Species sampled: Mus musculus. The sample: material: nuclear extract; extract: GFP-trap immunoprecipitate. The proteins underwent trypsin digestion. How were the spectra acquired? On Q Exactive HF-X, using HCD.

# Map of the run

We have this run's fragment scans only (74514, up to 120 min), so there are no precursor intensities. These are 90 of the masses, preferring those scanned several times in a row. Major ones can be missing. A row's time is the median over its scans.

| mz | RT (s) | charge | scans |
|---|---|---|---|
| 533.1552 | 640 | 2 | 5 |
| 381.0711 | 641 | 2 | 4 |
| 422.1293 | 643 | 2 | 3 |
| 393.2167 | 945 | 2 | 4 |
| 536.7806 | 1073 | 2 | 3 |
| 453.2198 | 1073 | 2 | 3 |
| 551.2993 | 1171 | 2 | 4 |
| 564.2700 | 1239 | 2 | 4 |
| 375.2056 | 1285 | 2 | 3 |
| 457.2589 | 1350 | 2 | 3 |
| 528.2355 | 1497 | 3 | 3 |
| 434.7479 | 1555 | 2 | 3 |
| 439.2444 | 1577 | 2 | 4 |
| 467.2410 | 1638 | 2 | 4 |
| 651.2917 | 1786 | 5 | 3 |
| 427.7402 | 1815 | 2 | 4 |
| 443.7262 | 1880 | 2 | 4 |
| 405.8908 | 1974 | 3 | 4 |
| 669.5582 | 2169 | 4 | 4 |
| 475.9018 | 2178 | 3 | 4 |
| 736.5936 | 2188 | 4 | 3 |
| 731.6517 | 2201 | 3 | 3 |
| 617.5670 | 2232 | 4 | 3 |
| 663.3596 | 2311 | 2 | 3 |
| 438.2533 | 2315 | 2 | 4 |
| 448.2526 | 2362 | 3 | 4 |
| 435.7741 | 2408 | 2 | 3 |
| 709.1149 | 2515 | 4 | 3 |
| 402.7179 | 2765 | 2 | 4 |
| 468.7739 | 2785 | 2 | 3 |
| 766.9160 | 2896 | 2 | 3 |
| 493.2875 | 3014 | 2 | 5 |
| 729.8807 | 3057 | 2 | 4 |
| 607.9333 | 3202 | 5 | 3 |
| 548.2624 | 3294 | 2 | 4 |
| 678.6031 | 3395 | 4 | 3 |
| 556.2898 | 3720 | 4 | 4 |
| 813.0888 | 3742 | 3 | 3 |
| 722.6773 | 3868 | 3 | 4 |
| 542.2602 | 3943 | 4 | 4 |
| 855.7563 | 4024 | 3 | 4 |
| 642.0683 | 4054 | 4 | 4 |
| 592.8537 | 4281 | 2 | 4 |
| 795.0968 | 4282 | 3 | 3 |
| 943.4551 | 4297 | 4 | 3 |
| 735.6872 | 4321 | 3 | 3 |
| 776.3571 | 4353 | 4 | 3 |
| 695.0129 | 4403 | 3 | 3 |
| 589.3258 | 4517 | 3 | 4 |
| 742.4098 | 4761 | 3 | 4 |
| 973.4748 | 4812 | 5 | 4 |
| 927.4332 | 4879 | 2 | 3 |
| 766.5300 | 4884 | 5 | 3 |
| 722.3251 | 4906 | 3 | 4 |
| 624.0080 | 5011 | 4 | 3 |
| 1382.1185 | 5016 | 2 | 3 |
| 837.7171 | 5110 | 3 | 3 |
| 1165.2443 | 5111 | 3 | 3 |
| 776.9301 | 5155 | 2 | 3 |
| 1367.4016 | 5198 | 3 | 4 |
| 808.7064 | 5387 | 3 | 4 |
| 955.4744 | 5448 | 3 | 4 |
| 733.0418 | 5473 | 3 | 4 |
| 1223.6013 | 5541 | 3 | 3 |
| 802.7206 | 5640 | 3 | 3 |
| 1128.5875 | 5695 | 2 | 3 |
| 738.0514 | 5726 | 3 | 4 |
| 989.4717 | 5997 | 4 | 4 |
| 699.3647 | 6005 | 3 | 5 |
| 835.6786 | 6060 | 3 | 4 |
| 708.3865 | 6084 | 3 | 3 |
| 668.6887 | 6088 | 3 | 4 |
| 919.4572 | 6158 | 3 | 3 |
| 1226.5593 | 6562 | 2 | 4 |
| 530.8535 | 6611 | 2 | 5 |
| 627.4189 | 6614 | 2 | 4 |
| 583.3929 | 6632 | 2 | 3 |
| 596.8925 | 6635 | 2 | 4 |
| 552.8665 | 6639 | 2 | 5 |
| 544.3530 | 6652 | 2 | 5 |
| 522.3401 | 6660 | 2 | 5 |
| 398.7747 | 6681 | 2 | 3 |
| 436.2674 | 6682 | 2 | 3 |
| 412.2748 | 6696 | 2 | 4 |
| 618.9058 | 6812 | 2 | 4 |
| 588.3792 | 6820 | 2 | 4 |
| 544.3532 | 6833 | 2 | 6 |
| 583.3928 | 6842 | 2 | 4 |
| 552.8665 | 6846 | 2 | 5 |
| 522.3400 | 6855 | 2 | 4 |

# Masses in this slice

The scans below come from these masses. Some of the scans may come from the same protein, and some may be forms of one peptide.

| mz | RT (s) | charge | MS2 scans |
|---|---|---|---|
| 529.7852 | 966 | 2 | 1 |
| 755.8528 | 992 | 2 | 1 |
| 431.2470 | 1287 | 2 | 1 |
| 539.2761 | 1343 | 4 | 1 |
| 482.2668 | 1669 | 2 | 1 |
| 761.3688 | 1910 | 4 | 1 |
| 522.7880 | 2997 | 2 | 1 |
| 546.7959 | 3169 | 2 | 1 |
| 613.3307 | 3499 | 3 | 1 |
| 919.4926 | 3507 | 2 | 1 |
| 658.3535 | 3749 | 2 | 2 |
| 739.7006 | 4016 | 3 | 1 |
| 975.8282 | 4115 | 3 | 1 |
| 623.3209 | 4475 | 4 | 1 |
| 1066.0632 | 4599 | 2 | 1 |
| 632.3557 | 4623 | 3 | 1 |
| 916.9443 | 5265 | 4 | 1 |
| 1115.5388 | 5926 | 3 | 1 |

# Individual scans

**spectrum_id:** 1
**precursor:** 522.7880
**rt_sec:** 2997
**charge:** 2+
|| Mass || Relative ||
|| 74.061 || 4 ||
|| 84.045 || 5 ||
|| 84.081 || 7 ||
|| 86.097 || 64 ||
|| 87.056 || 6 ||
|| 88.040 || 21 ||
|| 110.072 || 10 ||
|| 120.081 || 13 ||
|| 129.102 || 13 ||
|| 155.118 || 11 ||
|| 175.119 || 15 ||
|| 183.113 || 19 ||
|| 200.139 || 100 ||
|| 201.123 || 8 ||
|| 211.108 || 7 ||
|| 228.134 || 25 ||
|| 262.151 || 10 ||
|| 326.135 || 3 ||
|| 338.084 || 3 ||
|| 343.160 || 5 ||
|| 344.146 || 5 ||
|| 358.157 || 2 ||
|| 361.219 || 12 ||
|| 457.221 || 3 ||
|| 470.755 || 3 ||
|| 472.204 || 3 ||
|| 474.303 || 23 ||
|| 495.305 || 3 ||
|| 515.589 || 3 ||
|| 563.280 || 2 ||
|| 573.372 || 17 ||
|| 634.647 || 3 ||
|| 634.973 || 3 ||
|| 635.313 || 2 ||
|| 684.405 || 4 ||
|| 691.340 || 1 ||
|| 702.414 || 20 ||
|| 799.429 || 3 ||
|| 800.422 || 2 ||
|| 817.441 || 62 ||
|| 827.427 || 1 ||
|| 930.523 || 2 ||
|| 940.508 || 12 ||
Proposed sequence: NLDEVLVSR 99%
Peak annotations: 84.045 -> Imm-E-H2O | 86.097 -> Imm-L/I | 87.056 -> a1 | 88.040 -> Imm-D | 175.119 -> y1 | 200.139 -> a2 | 211.108 -> b2-NH3 | 228.134 -> b2 | 262.151 -> y2 | 326.135 -> b3-NH3 | 343.160 -> b3 | 344.146 -> int(DEV) | 361.219 -> y3 | 472.204 -> b4 | 474.303 -> y4 | 573.372 -> y5 | 684.405 -> y6-H2O | 702.414 -> y6 | 799.429 -> y7-H2O | 800.422 -> y7-NH3 | 817.441 -> y7 | 930.523 -> y8

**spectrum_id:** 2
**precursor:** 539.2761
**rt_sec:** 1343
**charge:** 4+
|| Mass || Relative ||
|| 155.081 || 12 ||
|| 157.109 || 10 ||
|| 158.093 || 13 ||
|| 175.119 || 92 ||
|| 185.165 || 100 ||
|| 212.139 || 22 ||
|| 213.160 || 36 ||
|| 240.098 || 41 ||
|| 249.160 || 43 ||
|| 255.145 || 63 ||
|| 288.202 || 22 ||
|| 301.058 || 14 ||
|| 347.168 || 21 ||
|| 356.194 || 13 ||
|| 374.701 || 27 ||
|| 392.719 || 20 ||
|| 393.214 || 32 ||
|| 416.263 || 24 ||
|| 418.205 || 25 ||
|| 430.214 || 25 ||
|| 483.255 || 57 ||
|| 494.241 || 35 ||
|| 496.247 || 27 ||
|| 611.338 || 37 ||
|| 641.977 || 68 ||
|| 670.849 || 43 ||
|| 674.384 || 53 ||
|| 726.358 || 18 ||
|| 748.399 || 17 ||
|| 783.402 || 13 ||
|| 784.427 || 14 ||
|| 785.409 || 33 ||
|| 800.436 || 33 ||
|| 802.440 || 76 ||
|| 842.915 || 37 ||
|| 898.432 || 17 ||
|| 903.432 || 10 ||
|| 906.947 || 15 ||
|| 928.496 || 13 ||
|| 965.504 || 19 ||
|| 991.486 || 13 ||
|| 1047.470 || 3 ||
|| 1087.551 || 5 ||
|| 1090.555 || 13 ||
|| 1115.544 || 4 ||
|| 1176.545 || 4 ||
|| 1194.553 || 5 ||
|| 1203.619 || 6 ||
Proposed sequence: VLEQDTQHIVNEHGHNRK 99%
Peak annotations: 185.165 -> a2 | 213.160 -> b2 | 374.701 -> y6 2+ | 430.214 -> y7-H2O 2+ | 496.247 -> y8 2+ | 611.338 -> y5 | 670.849 -> y11 2+ | 726.358 -> y12-NH3 2+ | 748.399 -> y6 | 785.409 -> y13 2+ | 842.915 -> y14 2+ | 898.432 -> y15-NH3 2+ | 906.947 -> y15 2+ | 991.486 -> y8 | 1090.555 -> y9 | 1203.619 -> y10

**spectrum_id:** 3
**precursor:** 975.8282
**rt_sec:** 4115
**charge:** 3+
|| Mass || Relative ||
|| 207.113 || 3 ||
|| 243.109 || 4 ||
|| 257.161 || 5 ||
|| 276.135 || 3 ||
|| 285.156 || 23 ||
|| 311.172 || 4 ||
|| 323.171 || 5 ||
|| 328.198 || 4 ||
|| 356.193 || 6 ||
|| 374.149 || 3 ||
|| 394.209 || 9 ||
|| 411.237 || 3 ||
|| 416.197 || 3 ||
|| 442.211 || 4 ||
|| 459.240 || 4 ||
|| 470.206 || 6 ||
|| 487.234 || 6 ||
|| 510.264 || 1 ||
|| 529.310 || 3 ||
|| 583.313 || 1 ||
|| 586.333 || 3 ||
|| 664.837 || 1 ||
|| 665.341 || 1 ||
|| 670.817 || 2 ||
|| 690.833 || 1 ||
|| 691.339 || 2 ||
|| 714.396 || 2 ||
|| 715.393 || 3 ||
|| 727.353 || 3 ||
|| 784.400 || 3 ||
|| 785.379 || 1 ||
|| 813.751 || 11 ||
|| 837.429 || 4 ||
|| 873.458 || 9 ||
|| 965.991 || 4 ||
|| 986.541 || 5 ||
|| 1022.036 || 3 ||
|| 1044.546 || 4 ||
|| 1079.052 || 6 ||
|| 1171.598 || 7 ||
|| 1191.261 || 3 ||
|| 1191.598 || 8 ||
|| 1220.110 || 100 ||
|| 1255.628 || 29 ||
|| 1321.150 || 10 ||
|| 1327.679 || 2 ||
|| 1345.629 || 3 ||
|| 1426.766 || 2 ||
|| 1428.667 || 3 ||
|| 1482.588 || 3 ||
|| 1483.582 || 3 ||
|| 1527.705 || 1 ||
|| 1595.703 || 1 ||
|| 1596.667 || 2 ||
Proposed sequence: GNLMAPGQNLQNSERSEILGTWSPAVR 90%
Peak annotations: 243.109 -> int(QN) | 257.161 -> a3 | 285.156 -> b3 | 328.198 -> y3-NH3 | 356.193 -> int(QNL) | 416.197 -> b4 | 442.211 -> int(WSPA) | 459.240 -> a5 | 470.206 -> b5-NH3 | 487.234 -> b5 | 510.264 -> int(PGQNL) | 529.310 -> y5 | 715.393 -> y6 | 873.458 -> y8 | 986.541 -> y9 | 1022.036 -> y18 2+ | 1079.052 -> y19 2+ | 1171.598 -> y21 2+

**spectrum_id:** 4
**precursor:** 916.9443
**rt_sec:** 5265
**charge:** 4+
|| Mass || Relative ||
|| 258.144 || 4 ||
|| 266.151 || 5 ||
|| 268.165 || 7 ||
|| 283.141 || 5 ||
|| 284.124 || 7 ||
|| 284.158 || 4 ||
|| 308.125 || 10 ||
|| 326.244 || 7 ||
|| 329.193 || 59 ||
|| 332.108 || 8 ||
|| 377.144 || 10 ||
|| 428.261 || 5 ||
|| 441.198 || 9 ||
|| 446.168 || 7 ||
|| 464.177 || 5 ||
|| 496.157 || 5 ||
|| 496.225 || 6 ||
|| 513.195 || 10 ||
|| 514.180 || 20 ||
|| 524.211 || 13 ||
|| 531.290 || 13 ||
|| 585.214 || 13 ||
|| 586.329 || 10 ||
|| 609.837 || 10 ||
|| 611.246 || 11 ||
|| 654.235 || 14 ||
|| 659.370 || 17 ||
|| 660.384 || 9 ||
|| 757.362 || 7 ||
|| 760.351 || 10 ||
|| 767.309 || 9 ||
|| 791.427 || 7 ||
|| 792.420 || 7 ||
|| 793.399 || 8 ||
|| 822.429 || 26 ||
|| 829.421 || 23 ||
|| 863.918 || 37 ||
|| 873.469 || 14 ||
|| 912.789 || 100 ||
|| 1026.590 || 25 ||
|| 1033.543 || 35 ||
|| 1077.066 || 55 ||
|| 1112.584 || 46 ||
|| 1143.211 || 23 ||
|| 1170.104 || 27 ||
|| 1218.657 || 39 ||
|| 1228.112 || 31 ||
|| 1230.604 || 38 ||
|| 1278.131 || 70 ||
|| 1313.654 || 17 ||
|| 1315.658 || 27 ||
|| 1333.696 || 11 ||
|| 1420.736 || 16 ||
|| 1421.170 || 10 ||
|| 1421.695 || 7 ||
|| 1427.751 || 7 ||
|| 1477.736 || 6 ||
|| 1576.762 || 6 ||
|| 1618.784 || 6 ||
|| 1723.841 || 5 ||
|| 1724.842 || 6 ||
Proposed sequence: unidentified

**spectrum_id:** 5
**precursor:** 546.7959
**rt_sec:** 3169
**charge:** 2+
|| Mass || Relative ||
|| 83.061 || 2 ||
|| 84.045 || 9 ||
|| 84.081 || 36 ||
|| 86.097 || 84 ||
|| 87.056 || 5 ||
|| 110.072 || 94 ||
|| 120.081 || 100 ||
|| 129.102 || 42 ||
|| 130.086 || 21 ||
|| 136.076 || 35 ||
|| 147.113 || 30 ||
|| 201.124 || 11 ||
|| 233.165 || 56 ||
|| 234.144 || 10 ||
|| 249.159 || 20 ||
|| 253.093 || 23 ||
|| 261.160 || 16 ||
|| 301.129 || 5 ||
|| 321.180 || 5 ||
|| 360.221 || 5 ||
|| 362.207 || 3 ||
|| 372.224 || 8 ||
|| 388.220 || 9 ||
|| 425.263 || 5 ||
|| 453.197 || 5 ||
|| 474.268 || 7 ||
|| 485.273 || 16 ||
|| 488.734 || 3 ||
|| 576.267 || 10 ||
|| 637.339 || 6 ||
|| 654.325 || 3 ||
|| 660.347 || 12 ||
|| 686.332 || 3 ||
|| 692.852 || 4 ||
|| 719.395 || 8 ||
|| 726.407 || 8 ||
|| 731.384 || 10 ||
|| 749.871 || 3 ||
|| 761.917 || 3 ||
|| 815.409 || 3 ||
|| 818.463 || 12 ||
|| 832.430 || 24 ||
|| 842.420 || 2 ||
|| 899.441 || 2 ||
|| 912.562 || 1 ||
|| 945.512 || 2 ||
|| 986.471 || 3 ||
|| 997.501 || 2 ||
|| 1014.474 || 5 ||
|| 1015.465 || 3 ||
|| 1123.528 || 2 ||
Proposed sequence: FLTAWNNVK 99%
Peak annotations: 84.081 -> Imm-K-NH3 | 86.097 -> Imm-L/I | 87.056 -> Imm-N | 120.081 -> Imm-F | 129.102 -> y1-H2O | 130.086 -> y1-NH3 | 147.113 -> y1 | 233.165 -> a2 | 261.160 -> b2 | 301.129 -> int(WN) | 360.221 -> y3 | 362.207 -> b3 | 474.268 -> y4 | 660.347 -> y5 | 731.384 -> y6 | 815.409 -> y7-NH3 | 832.430 -> y7 | 945.512 -> y8

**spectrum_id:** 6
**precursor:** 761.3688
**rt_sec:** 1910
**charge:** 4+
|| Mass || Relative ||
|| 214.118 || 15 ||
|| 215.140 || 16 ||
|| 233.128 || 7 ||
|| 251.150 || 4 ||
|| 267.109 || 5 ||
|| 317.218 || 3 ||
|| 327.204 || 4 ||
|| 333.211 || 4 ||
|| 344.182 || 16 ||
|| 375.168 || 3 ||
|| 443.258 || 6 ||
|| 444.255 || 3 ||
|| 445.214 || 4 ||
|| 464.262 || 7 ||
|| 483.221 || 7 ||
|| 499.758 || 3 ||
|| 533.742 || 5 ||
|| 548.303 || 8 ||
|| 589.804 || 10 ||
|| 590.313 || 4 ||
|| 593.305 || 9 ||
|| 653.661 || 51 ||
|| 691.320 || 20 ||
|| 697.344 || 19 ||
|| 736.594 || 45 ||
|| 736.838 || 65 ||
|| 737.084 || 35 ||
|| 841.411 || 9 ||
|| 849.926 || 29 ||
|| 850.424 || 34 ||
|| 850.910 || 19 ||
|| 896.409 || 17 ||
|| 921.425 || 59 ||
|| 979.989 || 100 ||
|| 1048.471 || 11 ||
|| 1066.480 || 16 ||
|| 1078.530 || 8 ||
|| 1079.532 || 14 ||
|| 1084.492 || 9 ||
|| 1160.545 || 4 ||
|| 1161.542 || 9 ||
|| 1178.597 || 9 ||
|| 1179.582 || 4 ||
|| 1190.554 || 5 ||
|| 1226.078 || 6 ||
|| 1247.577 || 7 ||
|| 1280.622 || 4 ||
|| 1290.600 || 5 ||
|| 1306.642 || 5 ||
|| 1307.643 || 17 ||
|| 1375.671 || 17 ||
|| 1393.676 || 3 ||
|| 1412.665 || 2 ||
Proposed sequence: NVIHESSESTPYNTNHRDATLQSSNLK 90%
Peak annotations: 214.118 -> b2 | 327.204 -> b3 | 375.168 -> int(PYN) | 443.258 -> y4-H2O | 464.262 -> b4 | 483.221 -> b9-H2O 2+ | 533.742 -> b10-H2O 2+ | 548.303 -> y5 | 593.305 -> b5 | 653.661 -> y17 3+ | 841.411 -> y15-NH3 2+ | 849.926 -> y15 2+ | 850.424 -> y15 2+ isotope | 896.409 -> b8 | 979.989 -> y17 2+ | 1066.480 -> b10-H2O | 1084.492 -> b10

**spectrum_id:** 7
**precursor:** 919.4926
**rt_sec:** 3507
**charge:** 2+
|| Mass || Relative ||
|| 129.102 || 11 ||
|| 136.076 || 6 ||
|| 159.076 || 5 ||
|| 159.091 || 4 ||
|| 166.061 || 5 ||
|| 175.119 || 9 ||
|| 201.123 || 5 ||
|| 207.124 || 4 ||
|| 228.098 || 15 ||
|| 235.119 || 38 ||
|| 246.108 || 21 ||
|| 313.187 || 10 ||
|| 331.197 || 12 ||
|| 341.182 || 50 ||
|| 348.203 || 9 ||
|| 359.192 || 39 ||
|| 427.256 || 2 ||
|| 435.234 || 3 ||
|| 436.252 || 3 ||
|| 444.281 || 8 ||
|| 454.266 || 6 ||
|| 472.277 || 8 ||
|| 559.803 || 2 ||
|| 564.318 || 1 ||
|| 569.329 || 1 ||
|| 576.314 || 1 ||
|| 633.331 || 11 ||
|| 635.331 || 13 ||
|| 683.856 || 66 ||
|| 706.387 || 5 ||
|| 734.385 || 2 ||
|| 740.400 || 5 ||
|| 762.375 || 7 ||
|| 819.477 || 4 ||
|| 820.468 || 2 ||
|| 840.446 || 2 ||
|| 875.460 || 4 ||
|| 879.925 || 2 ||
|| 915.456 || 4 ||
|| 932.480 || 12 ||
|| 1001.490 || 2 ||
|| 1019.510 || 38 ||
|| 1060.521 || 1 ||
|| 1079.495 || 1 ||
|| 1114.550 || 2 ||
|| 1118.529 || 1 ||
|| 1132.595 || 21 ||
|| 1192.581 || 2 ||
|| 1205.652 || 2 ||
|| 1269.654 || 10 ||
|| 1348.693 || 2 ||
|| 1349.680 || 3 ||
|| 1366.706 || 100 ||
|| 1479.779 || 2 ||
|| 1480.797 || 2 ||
Proposed sequence: SASLIPHISGLEGGSVSAR 99%
Peak annotations: 159.076 -> b2 | 175.119 -> y1 | 201.123 -> int(SL) | 207.124 -> int(PH-CO) | 228.098 -> b3-H2O | 235.119 -> int(PH) | 246.108 -> b3 | 331.197 -> a4 | 341.182 -> b4-H2O | 348.203 -> int(IPH) | 359.192 -> b4 | 435.234 -> int(PHIS) | 444.281 -> a5 | 454.266 -> b5-H2O | 472.277 -> b5 | 569.329 -> b6 | 576.314 -> y6 | 633.331 -> y7 | 635.331 -> y13 2+ | 683.856 -> y14 2+ | 706.387 -> b7 | 740.400 -> y15 2+ | 762.375 -> y8 | 819.477 -> b8 | 875.460 -> y9 | 915.456 -> y10-NH3 | 932.480 -> y10 | 1019.510 -> y11 | 1132.595 -> y12 | 1205.652 -> b12 | 1269.654 -> y13 | 1348.693 -> y14-H2O | 1349.680 -> y14-NH3 | 1366.706 -> y14 | 1479.779 -> y15

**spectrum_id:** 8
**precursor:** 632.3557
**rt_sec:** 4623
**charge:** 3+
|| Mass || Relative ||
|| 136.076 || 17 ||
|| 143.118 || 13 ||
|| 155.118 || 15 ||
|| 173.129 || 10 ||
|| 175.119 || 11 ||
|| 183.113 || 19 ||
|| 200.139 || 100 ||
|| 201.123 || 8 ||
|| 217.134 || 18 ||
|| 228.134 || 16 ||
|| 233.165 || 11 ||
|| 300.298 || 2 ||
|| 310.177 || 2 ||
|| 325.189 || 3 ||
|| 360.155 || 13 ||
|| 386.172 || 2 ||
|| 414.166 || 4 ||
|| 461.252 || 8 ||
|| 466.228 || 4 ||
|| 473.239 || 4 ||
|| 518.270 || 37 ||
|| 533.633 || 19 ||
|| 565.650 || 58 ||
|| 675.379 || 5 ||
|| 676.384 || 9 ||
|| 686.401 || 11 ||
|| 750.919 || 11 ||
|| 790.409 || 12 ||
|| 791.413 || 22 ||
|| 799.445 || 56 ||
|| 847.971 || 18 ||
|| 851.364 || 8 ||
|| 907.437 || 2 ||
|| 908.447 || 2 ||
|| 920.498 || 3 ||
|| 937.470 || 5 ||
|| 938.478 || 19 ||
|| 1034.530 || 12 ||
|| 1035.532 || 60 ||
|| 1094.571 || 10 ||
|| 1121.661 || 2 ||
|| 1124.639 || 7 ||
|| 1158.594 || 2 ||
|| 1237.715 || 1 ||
Proposed sequence: LSPPECLNASLLGGVLRR 90%
Peak annotations: 173.129 -> a2 | 175.119 -> y1 | 183.113 -> b2-H2O | 201.123 -> b2 | 565.650 -> y16 3+ | 686.401 -> y13 2+ | 750.919 -> y14 2+ | 799.445 -> y15 2+ | 847.971 -> y16 2+ | 907.437 -> b9-H2O
Apparently also in the isolation window: NLPFDLTWQK, 2+, precursor 631.33. Ions: 228.134 -> b2 | 325.189 -> b3 | 461.252 -> y3 | 675.379 -> y5 | 790.409 -> y6 | 937.470 -> y7 | 1034.530 -> y8

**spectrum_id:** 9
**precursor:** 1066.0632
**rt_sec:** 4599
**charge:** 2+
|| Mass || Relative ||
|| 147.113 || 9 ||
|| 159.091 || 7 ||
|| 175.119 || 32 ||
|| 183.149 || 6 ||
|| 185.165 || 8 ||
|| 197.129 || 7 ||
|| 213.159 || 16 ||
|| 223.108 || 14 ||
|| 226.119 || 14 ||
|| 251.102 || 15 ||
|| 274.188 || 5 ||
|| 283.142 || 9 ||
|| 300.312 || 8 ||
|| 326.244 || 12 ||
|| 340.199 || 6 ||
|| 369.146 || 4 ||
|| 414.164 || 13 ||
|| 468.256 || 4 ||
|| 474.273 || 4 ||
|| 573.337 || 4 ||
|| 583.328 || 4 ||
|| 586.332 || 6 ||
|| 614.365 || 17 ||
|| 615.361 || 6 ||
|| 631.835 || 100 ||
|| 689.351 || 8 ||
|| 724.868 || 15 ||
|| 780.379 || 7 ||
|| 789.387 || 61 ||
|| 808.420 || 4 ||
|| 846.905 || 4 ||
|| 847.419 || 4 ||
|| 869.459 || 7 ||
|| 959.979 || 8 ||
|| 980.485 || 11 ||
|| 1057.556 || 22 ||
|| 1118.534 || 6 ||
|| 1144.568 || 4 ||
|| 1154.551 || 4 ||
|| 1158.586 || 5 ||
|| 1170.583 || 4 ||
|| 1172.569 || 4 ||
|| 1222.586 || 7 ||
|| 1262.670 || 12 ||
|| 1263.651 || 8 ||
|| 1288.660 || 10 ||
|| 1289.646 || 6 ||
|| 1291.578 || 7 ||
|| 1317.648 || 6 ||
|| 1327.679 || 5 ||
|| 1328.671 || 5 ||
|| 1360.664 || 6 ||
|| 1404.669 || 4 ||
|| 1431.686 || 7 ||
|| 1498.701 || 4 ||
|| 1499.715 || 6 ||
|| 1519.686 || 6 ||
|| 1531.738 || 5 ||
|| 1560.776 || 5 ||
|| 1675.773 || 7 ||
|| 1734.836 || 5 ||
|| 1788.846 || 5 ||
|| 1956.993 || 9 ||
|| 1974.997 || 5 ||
Proposed sequence: IVILDEADSMTSAAQAALRR 90%
Peak annotations: 175.119 -> y1 | 185.165 -> a2 | 213.159 -> b2 | 326.244 -> b3 | 631.835 -> y12 2+ | 689.351 -> y13 2+ | 724.868 -> y14 2+ | 780.379 -> y15-H2O 2+ | 789.387 -> y15 2+ | 846.905 -> y16 2+ | 869.459 -> b8 | 959.979 -> y18 2+ | 1057.556 -> precursor-NH3 2+ | 1170.583 -> b11-H2O | 1262.670 -> y12 | 1360.664 -> y13-NH3 | 1431.686 -> y14-NH3 | 1675.773 -> y16-NH3 | 1788.846 -> y17-NH3 | 1956.993 -> b19

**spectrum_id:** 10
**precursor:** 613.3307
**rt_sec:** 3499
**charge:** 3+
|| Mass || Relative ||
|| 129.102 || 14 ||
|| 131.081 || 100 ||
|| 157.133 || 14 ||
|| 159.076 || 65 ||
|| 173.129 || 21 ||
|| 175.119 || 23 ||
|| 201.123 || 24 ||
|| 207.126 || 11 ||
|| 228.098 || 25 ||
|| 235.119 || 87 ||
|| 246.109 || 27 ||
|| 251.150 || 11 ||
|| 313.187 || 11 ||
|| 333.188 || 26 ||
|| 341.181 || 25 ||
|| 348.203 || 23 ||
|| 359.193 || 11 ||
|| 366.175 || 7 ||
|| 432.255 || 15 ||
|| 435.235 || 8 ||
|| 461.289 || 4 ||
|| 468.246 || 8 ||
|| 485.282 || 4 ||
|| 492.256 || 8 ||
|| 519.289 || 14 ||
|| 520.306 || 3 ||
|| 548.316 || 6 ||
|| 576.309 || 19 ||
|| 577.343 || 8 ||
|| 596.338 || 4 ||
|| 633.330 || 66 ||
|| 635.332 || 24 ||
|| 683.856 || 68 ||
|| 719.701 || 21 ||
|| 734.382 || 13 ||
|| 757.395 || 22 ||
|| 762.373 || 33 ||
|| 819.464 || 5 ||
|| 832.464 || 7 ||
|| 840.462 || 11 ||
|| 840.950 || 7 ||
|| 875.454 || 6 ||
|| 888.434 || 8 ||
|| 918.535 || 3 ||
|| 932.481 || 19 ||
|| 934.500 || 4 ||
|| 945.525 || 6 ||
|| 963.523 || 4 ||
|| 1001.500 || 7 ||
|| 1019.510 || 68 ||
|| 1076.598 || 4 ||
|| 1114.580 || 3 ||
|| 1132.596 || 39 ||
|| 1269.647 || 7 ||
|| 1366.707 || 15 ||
The same neutral mass as scan 7, in a different charge state and at about the same time. Recurring here: scan 7's y9, y10, y11, y12, y13, y13 2+, y14 and y14 2+.
Proposed sequence: SASLIPHISGLEGGSVSAR 99%
Peak annotations: 131.081 -> a2 | 159.076 -> b2 | 173.129 -> int(SL-CO) | 175.119 -> y1 | 201.123 -> int(SL) | 228.098 -> b3-H2O | 235.119 -> int(PH) | 246.109 -> b3 | 251.150 -> int(HI) | 333.188 -> y3 | 341.181 -> b4-H2O | 348.203 -> int(IPH) | 359.193 -> b4 | 432.255 -> y4 | 435.235 -> int(PHIS) | 461.289 -> int(LIPH) | 492.256 -> int(PHISG) | 519.289 -> y5 | 576.309 -> y6 | 633.330 -> y7 | 635.332 -> y13 2+ | 683.856 -> y14 2+ | 762.373 -> y8 | 819.464 -> b8 | 840.462 -> y17 2+ | 875.454 -> y9 | 932.481 -> y10 | 963.523 -> b10 | 1001.500 -> y11-H2O | 1019.510 -> y11 | 1114.580 -> y12-H2O | 1132.596 -> y12 | 1269.647 -> y13 | 1366.707 -> y14

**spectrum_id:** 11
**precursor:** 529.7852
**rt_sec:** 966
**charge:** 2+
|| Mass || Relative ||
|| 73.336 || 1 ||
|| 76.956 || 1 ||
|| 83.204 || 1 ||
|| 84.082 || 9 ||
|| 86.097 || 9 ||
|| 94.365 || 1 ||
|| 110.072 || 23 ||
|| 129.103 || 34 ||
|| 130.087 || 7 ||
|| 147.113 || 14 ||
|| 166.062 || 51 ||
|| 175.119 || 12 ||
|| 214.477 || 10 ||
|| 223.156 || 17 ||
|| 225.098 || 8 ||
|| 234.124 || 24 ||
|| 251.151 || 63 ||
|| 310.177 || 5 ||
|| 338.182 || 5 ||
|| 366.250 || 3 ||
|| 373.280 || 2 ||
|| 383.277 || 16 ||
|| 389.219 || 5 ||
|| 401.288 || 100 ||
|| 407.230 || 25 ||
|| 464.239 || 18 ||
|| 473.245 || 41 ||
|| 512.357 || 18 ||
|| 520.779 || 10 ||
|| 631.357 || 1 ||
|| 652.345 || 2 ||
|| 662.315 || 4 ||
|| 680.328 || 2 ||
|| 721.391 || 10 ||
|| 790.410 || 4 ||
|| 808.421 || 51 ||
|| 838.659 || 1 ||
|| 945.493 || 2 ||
Proposed sequence: IHSGEKPYK 98%
Peak annotations: 84.082 -> Imm-K-NH3 | 86.097 -> Imm-L/I | 110.072 -> Imm-H | 129.103 -> y1-H2O | 130.087 -> y1-NH3 | 147.113 -> y1 | 223.156 -> a2 | 225.098 -> int(HS) | 251.151 -> b2 | 310.177 -> y2 | 338.182 -> b3 | 389.219 -> y3-H2O | 407.230 -> y3 | 464.239 -> y8-H2O 2+ | 473.245 -> y8 2+ | 520.779 -> precursor-H2O 2+ | 652.345 -> b6 | 721.391 -> y6 | 790.410 -> y7-H2O | 808.421 -> y7

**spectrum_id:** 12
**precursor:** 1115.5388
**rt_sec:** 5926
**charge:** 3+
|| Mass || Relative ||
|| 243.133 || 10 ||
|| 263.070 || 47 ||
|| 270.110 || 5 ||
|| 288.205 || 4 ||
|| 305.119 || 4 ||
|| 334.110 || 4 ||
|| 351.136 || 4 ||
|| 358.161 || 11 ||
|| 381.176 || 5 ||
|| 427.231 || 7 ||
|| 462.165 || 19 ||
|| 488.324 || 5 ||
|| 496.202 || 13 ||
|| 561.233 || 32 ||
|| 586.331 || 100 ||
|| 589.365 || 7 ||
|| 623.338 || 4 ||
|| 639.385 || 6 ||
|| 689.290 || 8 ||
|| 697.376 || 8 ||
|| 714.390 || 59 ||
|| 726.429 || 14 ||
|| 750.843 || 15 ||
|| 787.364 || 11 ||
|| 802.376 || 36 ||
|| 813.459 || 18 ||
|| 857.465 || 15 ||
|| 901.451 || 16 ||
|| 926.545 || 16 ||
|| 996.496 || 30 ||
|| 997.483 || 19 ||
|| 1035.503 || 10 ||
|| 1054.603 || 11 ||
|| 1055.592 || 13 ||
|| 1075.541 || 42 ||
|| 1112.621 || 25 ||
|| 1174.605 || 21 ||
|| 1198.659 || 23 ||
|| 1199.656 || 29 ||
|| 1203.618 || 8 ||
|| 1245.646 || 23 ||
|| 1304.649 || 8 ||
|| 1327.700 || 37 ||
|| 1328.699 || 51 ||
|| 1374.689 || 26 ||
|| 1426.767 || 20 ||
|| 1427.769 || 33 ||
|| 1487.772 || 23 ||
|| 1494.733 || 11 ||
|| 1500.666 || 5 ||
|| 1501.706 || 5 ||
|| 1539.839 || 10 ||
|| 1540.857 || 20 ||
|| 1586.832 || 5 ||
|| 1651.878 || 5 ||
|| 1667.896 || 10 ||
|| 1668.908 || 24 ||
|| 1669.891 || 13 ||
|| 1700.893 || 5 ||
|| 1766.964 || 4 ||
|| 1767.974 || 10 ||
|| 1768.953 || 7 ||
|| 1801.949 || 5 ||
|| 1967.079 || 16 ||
Proposed sequence: LEDPGPEDSTSSQSLTNVLEAVSMMHTSLLR 99%
Peak annotations: 243.133 -> b2 | 270.110 -> int(DPG) | 288.205 -> y2 | 358.161 -> b3 | 381.176 -> int(PGPE) | 488.324 -> y4 | 496.202 -> int(PGPED) | 589.365 -> y5 | 623.338 -> y11 2+ | 726.429 -> y6 | 857.465 -> y7 | 901.451 -> y16 2+ | 1075.541 -> y9 | 1174.605 -> y10 | 1245.646 -> y11 | 1374.689 -> y12 | 1487.772 -> y13 | 1586.832 -> y14 | 1700.893 -> y15 | 1801.949 -> y16

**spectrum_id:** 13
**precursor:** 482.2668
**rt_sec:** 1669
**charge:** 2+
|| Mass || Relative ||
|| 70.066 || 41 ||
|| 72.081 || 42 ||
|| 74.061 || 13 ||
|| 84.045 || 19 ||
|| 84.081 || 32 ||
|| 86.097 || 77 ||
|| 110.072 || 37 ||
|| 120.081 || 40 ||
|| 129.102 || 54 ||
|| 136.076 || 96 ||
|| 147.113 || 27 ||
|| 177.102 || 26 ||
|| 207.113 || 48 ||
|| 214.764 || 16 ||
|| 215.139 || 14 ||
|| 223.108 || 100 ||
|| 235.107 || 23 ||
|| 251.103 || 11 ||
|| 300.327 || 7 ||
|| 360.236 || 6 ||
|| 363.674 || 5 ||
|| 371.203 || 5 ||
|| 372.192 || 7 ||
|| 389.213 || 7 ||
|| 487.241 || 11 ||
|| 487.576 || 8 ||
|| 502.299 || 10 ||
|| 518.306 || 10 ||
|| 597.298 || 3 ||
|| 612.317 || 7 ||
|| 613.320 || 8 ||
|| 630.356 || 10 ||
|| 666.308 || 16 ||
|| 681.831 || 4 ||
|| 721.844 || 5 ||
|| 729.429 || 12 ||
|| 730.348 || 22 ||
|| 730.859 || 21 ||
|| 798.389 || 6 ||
Proposed sequence: AYVQIQNK 99%
Peak annotations: 72.081 -> Imm-V | 84.045 -> Imm-Q-NH3 | 84.081 -> Imm-K-NH3 | 86.097 -> Imm-L/I | 129.102 -> y1-H2O | 136.076 -> Imm-Y | 147.113 -> y1 | 207.113 -> a2 | 235.107 -> b2 | 371.203 -> y3-H2O | 372.192 -> y3-NH3 | 389.213 -> y3 | 502.299 -> y4 | 630.356 -> y5 | 729.429 -> y6

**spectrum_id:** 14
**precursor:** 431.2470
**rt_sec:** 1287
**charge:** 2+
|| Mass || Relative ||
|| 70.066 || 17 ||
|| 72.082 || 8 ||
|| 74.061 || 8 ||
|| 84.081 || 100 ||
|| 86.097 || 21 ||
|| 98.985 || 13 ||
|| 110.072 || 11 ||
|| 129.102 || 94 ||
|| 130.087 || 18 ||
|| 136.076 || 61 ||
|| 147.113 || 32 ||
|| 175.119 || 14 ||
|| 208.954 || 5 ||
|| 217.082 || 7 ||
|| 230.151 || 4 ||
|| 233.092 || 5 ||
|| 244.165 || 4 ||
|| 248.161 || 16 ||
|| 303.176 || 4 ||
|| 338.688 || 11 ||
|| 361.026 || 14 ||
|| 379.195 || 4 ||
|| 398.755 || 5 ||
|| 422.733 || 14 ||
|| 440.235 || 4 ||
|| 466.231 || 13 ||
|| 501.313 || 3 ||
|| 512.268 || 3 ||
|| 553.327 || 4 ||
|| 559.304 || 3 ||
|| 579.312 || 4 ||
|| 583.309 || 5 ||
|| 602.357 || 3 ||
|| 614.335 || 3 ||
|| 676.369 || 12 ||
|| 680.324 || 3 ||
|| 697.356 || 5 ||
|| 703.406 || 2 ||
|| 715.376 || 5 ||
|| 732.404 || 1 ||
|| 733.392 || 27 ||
Proposed sequence: KGPISMTK 99%
Peak annotations: 70.066 -> Imm-P | 74.061 -> Imm-T | 84.081 -> Imm-K-NH3 | 86.097 -> Imm-L/I | 129.102 -> y1-H2O | 130.087 -> y1-NH3 | 147.113 -> y1 | 230.151 -> y2-H2O | 248.161 -> y2 | 338.688 -> y6 2+ | 379.195 -> y3 | 422.733 -> precursor-NH3 2+ | 466.231 -> y4 | 579.312 -> y5 | 614.335 -> b6 | 676.369 -> y6 | 715.376 -> b7 | 733.392 -> y7

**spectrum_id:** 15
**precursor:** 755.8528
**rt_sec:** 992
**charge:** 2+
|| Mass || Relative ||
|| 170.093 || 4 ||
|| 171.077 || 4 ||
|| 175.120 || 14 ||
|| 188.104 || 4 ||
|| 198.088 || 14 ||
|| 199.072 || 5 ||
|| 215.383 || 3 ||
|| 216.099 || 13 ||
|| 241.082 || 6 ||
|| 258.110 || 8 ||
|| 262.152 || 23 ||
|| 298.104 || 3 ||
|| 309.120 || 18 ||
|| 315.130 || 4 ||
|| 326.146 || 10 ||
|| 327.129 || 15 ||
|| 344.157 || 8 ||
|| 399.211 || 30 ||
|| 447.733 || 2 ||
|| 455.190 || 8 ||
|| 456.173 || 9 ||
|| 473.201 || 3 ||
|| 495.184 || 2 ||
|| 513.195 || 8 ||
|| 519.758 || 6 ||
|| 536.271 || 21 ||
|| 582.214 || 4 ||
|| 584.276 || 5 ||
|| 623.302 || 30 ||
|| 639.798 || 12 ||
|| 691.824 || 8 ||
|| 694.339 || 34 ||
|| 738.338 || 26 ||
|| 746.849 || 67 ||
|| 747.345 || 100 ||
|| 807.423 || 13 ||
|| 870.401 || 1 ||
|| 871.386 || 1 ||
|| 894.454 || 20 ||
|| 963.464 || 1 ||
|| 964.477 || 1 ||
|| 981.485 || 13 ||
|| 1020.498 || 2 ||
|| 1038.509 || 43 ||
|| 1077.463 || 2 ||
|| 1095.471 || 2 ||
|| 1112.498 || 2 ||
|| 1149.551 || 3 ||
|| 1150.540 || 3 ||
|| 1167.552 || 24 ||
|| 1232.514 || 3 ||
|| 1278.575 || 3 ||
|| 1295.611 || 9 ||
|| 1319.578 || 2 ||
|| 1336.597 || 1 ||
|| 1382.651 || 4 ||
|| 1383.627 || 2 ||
Proposed sequence: QSQEGSSLASHHSR 99%
Peak annotations: 175.120 -> y1 | 188.104 -> a2 | 198.088 -> b2-H2O | 199.072 -> b2-NH3 | 216.099 -> b2 | 258.110 -> int(QE) | 262.152 -> y2 | 315.130 -> int(QEG) | 326.146 -> b3-H2O | 327.129 -> b3-NH3 | 344.157 -> b3 | 399.211 -> y3 | 447.733 -> y8 2+ | 455.190 -> b4-H2O | 456.173 -> b4-NH3 | 473.201 -> b4 | 513.195 -> b5-NH3 | 519.758 -> y10 2+ | 536.271 -> y4 | 584.276 -> y11 2+ | 623.302 -> y5 | 639.798 -> y12-NH3 2+ | 691.824 -> y13 2+ | 694.339 -> y6 | 746.849 -> precursor-H2O 2+ | 747.345 -> precursor-NH3 2+ | 807.423 -> y7 | 870.401 -> b9-H2O | 871.386 -> b9-NH3 | 894.454 -> y8 | 981.485 -> y9 | 1020.498 -> y10-H2O | 1038.509 -> y10 | 1095.471 -> b11-NH3 | 1112.498 -> b11 | 1149.551 -> y11-H2O | 1167.552 -> y11 | 1278.575 -> y12-NH3 | 1295.611 -> y12 | 1336.597 -> b13 | 1382.651 -> y13

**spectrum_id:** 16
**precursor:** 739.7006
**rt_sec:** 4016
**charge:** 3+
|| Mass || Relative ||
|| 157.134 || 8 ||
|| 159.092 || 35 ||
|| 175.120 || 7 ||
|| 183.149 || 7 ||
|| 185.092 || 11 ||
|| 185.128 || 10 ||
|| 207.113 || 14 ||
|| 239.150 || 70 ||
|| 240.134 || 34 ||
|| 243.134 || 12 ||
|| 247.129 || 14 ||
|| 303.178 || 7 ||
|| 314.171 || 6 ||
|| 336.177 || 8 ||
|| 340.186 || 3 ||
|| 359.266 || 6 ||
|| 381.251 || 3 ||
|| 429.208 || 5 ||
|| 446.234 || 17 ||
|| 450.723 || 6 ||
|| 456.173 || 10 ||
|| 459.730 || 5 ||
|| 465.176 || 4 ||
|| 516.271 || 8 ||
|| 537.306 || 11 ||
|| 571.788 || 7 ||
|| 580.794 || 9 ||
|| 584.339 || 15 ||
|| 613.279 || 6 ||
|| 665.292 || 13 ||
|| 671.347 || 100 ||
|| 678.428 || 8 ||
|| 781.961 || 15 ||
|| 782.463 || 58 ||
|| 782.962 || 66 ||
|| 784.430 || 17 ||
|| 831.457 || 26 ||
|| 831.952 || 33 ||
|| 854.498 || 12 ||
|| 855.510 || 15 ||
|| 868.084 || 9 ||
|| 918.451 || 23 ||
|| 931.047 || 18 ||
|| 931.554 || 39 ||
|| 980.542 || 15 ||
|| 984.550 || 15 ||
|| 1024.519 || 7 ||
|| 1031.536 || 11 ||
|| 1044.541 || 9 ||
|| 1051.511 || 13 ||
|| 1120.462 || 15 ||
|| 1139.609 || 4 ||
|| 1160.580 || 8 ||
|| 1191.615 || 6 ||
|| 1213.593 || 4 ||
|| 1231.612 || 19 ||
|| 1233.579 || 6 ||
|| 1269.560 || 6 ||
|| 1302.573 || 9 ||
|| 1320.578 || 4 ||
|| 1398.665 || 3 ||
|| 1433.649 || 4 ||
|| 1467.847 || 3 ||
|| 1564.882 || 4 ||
Proposed sequence: KMEEFPDQDISLLPQPSSR 40%
Peak annotations: 175.120 -> y1 | 336.177 -> y6 2+ | 429.208 -> y4-NH3 | 446.234 -> y4 | 456.173 -> int(PDQD) | 665.292 -> b5 | 671.347 -> y6 | 784.430 -> y7 | 984.550 -> y9 | 1120.462 -> b9 | 1302.573 -> b11-H2O | 1320.578 -> b11 | 1433.649 -> b12

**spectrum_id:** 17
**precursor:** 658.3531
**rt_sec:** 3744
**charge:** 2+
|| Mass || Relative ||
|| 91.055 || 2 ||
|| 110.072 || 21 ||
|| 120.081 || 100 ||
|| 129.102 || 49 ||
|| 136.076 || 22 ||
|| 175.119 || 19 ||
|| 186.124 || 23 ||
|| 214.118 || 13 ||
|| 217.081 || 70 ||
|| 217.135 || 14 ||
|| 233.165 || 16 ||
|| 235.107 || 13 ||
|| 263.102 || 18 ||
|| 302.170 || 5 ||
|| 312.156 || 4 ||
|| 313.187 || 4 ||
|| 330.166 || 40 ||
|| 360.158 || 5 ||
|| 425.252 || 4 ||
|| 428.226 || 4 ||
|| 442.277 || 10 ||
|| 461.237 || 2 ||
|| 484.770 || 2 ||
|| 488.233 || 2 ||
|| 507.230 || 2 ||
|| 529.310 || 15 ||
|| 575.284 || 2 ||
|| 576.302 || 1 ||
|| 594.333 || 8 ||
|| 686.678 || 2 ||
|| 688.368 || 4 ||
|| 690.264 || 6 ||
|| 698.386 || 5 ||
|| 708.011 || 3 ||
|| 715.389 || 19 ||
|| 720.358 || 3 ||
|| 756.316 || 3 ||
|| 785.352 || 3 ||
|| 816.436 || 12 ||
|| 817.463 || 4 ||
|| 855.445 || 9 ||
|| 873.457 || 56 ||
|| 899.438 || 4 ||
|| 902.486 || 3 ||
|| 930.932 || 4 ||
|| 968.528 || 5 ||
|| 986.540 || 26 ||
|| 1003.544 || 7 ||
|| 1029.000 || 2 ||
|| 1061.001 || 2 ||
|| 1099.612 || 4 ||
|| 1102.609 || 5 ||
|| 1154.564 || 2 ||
Against scan 3, the neutral mass is about 1609.77 Da lighter. Shared peaks include scan 3's y5, y6, y8 and y9.
Proposed sequence: SEILGTWSPAVR 99%
Peak annotations: 175.119 -> y1 | 217.081 -> b2 | 302.170 -> a3 | 312.156 -> b3-H2O | 330.166 -> b3 | 425.252 -> y4-NH3 | 428.226 -> y8-H2O 2+ | 442.277 -> y4 | 484.770 -> y9-H2O 2+ | 529.310 -> y5 | 715.389 -> y6 | 816.436 -> y7 | 855.445 -> y8-H2O | 873.457 -> y8 | 968.528 -> y9-H2O | 986.540 -> y9

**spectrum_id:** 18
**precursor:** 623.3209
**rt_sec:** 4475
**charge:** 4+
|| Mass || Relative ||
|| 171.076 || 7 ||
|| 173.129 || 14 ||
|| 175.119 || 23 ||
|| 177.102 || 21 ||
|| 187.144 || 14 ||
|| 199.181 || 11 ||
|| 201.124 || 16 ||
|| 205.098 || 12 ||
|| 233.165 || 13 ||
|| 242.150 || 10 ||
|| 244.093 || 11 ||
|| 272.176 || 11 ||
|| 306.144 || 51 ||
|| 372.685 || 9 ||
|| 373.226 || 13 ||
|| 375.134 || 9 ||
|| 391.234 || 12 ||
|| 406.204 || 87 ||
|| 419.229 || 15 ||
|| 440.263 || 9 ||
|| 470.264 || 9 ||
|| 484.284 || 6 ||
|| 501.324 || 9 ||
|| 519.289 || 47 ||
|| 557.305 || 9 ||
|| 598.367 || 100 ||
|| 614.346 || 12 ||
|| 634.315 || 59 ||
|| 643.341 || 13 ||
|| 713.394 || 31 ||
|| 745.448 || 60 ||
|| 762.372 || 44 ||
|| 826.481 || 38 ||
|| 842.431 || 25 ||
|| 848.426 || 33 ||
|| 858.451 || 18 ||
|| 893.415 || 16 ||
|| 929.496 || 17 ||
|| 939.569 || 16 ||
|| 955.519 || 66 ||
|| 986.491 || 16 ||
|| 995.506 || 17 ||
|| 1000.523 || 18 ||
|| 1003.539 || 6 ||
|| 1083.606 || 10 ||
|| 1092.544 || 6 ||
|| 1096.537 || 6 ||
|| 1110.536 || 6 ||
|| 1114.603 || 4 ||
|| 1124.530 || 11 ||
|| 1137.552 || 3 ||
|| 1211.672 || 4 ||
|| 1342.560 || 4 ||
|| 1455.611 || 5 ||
Proposed sequence: TVNREELLKQAESVMQDLGSSR 98%
Peak annotations: 173.129 -> a2 | 175.119 -> y1 | 201.124 -> b2 | 372.685 -> y7-H2O 2+ | 375.134 -> int(MQD) | 406.204 -> y4 | 519.289 -> y5 | 634.315 -> y6 | 762.372 -> y7 | 842.431 -> b7 | 893.415 -> y8 | 955.519 -> b8 | 986.491 -> b17 2+ | 1083.606 -> b9 | 1211.672 -> b10

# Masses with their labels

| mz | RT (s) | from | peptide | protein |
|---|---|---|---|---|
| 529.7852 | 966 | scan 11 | IHSGEKPYK | Rex2 (or a close relative) |
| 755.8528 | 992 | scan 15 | QSQEGSSLASHHSR | Tfap2c |
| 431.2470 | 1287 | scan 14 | KGPISMTK | Tfap2c |
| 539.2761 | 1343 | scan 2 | VLEQDTQHIVNEHGHNRK | Rex2 |
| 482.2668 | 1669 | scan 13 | AYVQIQNK | Nrde2 |
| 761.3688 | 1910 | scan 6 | NVIHESSESTPYNTNHRDATLQSSNLK | Rex2 |
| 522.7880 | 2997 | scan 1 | NLDEVLVSR | Rex2 |
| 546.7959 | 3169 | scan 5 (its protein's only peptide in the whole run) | FLTAWNNVK | Atg4d (rests on one peptide) |
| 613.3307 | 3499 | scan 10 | SASLIPHISGLEGGSVSAR | Tfap2c |
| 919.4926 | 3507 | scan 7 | SASLIPHISGLEGGSVSAR | Tfap2c |
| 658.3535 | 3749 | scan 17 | SEILGTWSPAVR | Paxip1 |
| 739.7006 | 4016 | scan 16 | KMEEFPDQDISLLPQPSSR (only a guess) | - |
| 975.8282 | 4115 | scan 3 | GNLMAPGQNLQNSERSEILGTWSPAVR | Paxip1 |
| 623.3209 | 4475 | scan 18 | TVNREELLKQAESVMQDLGSSR | Trip12 |
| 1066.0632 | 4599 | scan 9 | IVILDEADSMTSAAQAALRR | Rfc4 |
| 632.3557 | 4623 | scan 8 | LSPPECLNASLLGGVLRR | Tfap2c (or a close relative) |
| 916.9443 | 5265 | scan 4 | no label | - |
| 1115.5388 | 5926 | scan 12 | LEDPGPEDSTSSQSLTNVLEAVSMMHTSLLR | Nrde2 |

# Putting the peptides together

- Scans 1, 2, 6 and 11: 4 peptides of Reduced expression 2 (Rex2, A2AWF2). These scans cover residues 81-98, 108-134, 178-186 and 244-252 of its 685 residues. 1 of the peptides could also come from a close relative.
- Scans 3 and 17: 2 peptides of PAX-interacting protein 1 (Paxip1, Q6NZQ4). These scans cover residues 305-331 of its 1056 residues.
- Scans 7, 8, 10, 14 and 15: 4 peptides of Transcription factor AP-2 gamma (Tfap2c, Q61312). These scans cover residues 107-139, 194-201 and 250-267 of its 449 residues. 1 of the peptides could also come from a close relative.
- Scans 12 and 13: 2 peptides of Nuclear exosome regulator NRDE2 (Nrde2, Q80XC6). These scans cover residues 948-978 and 1011-1018 of its 1172 residues.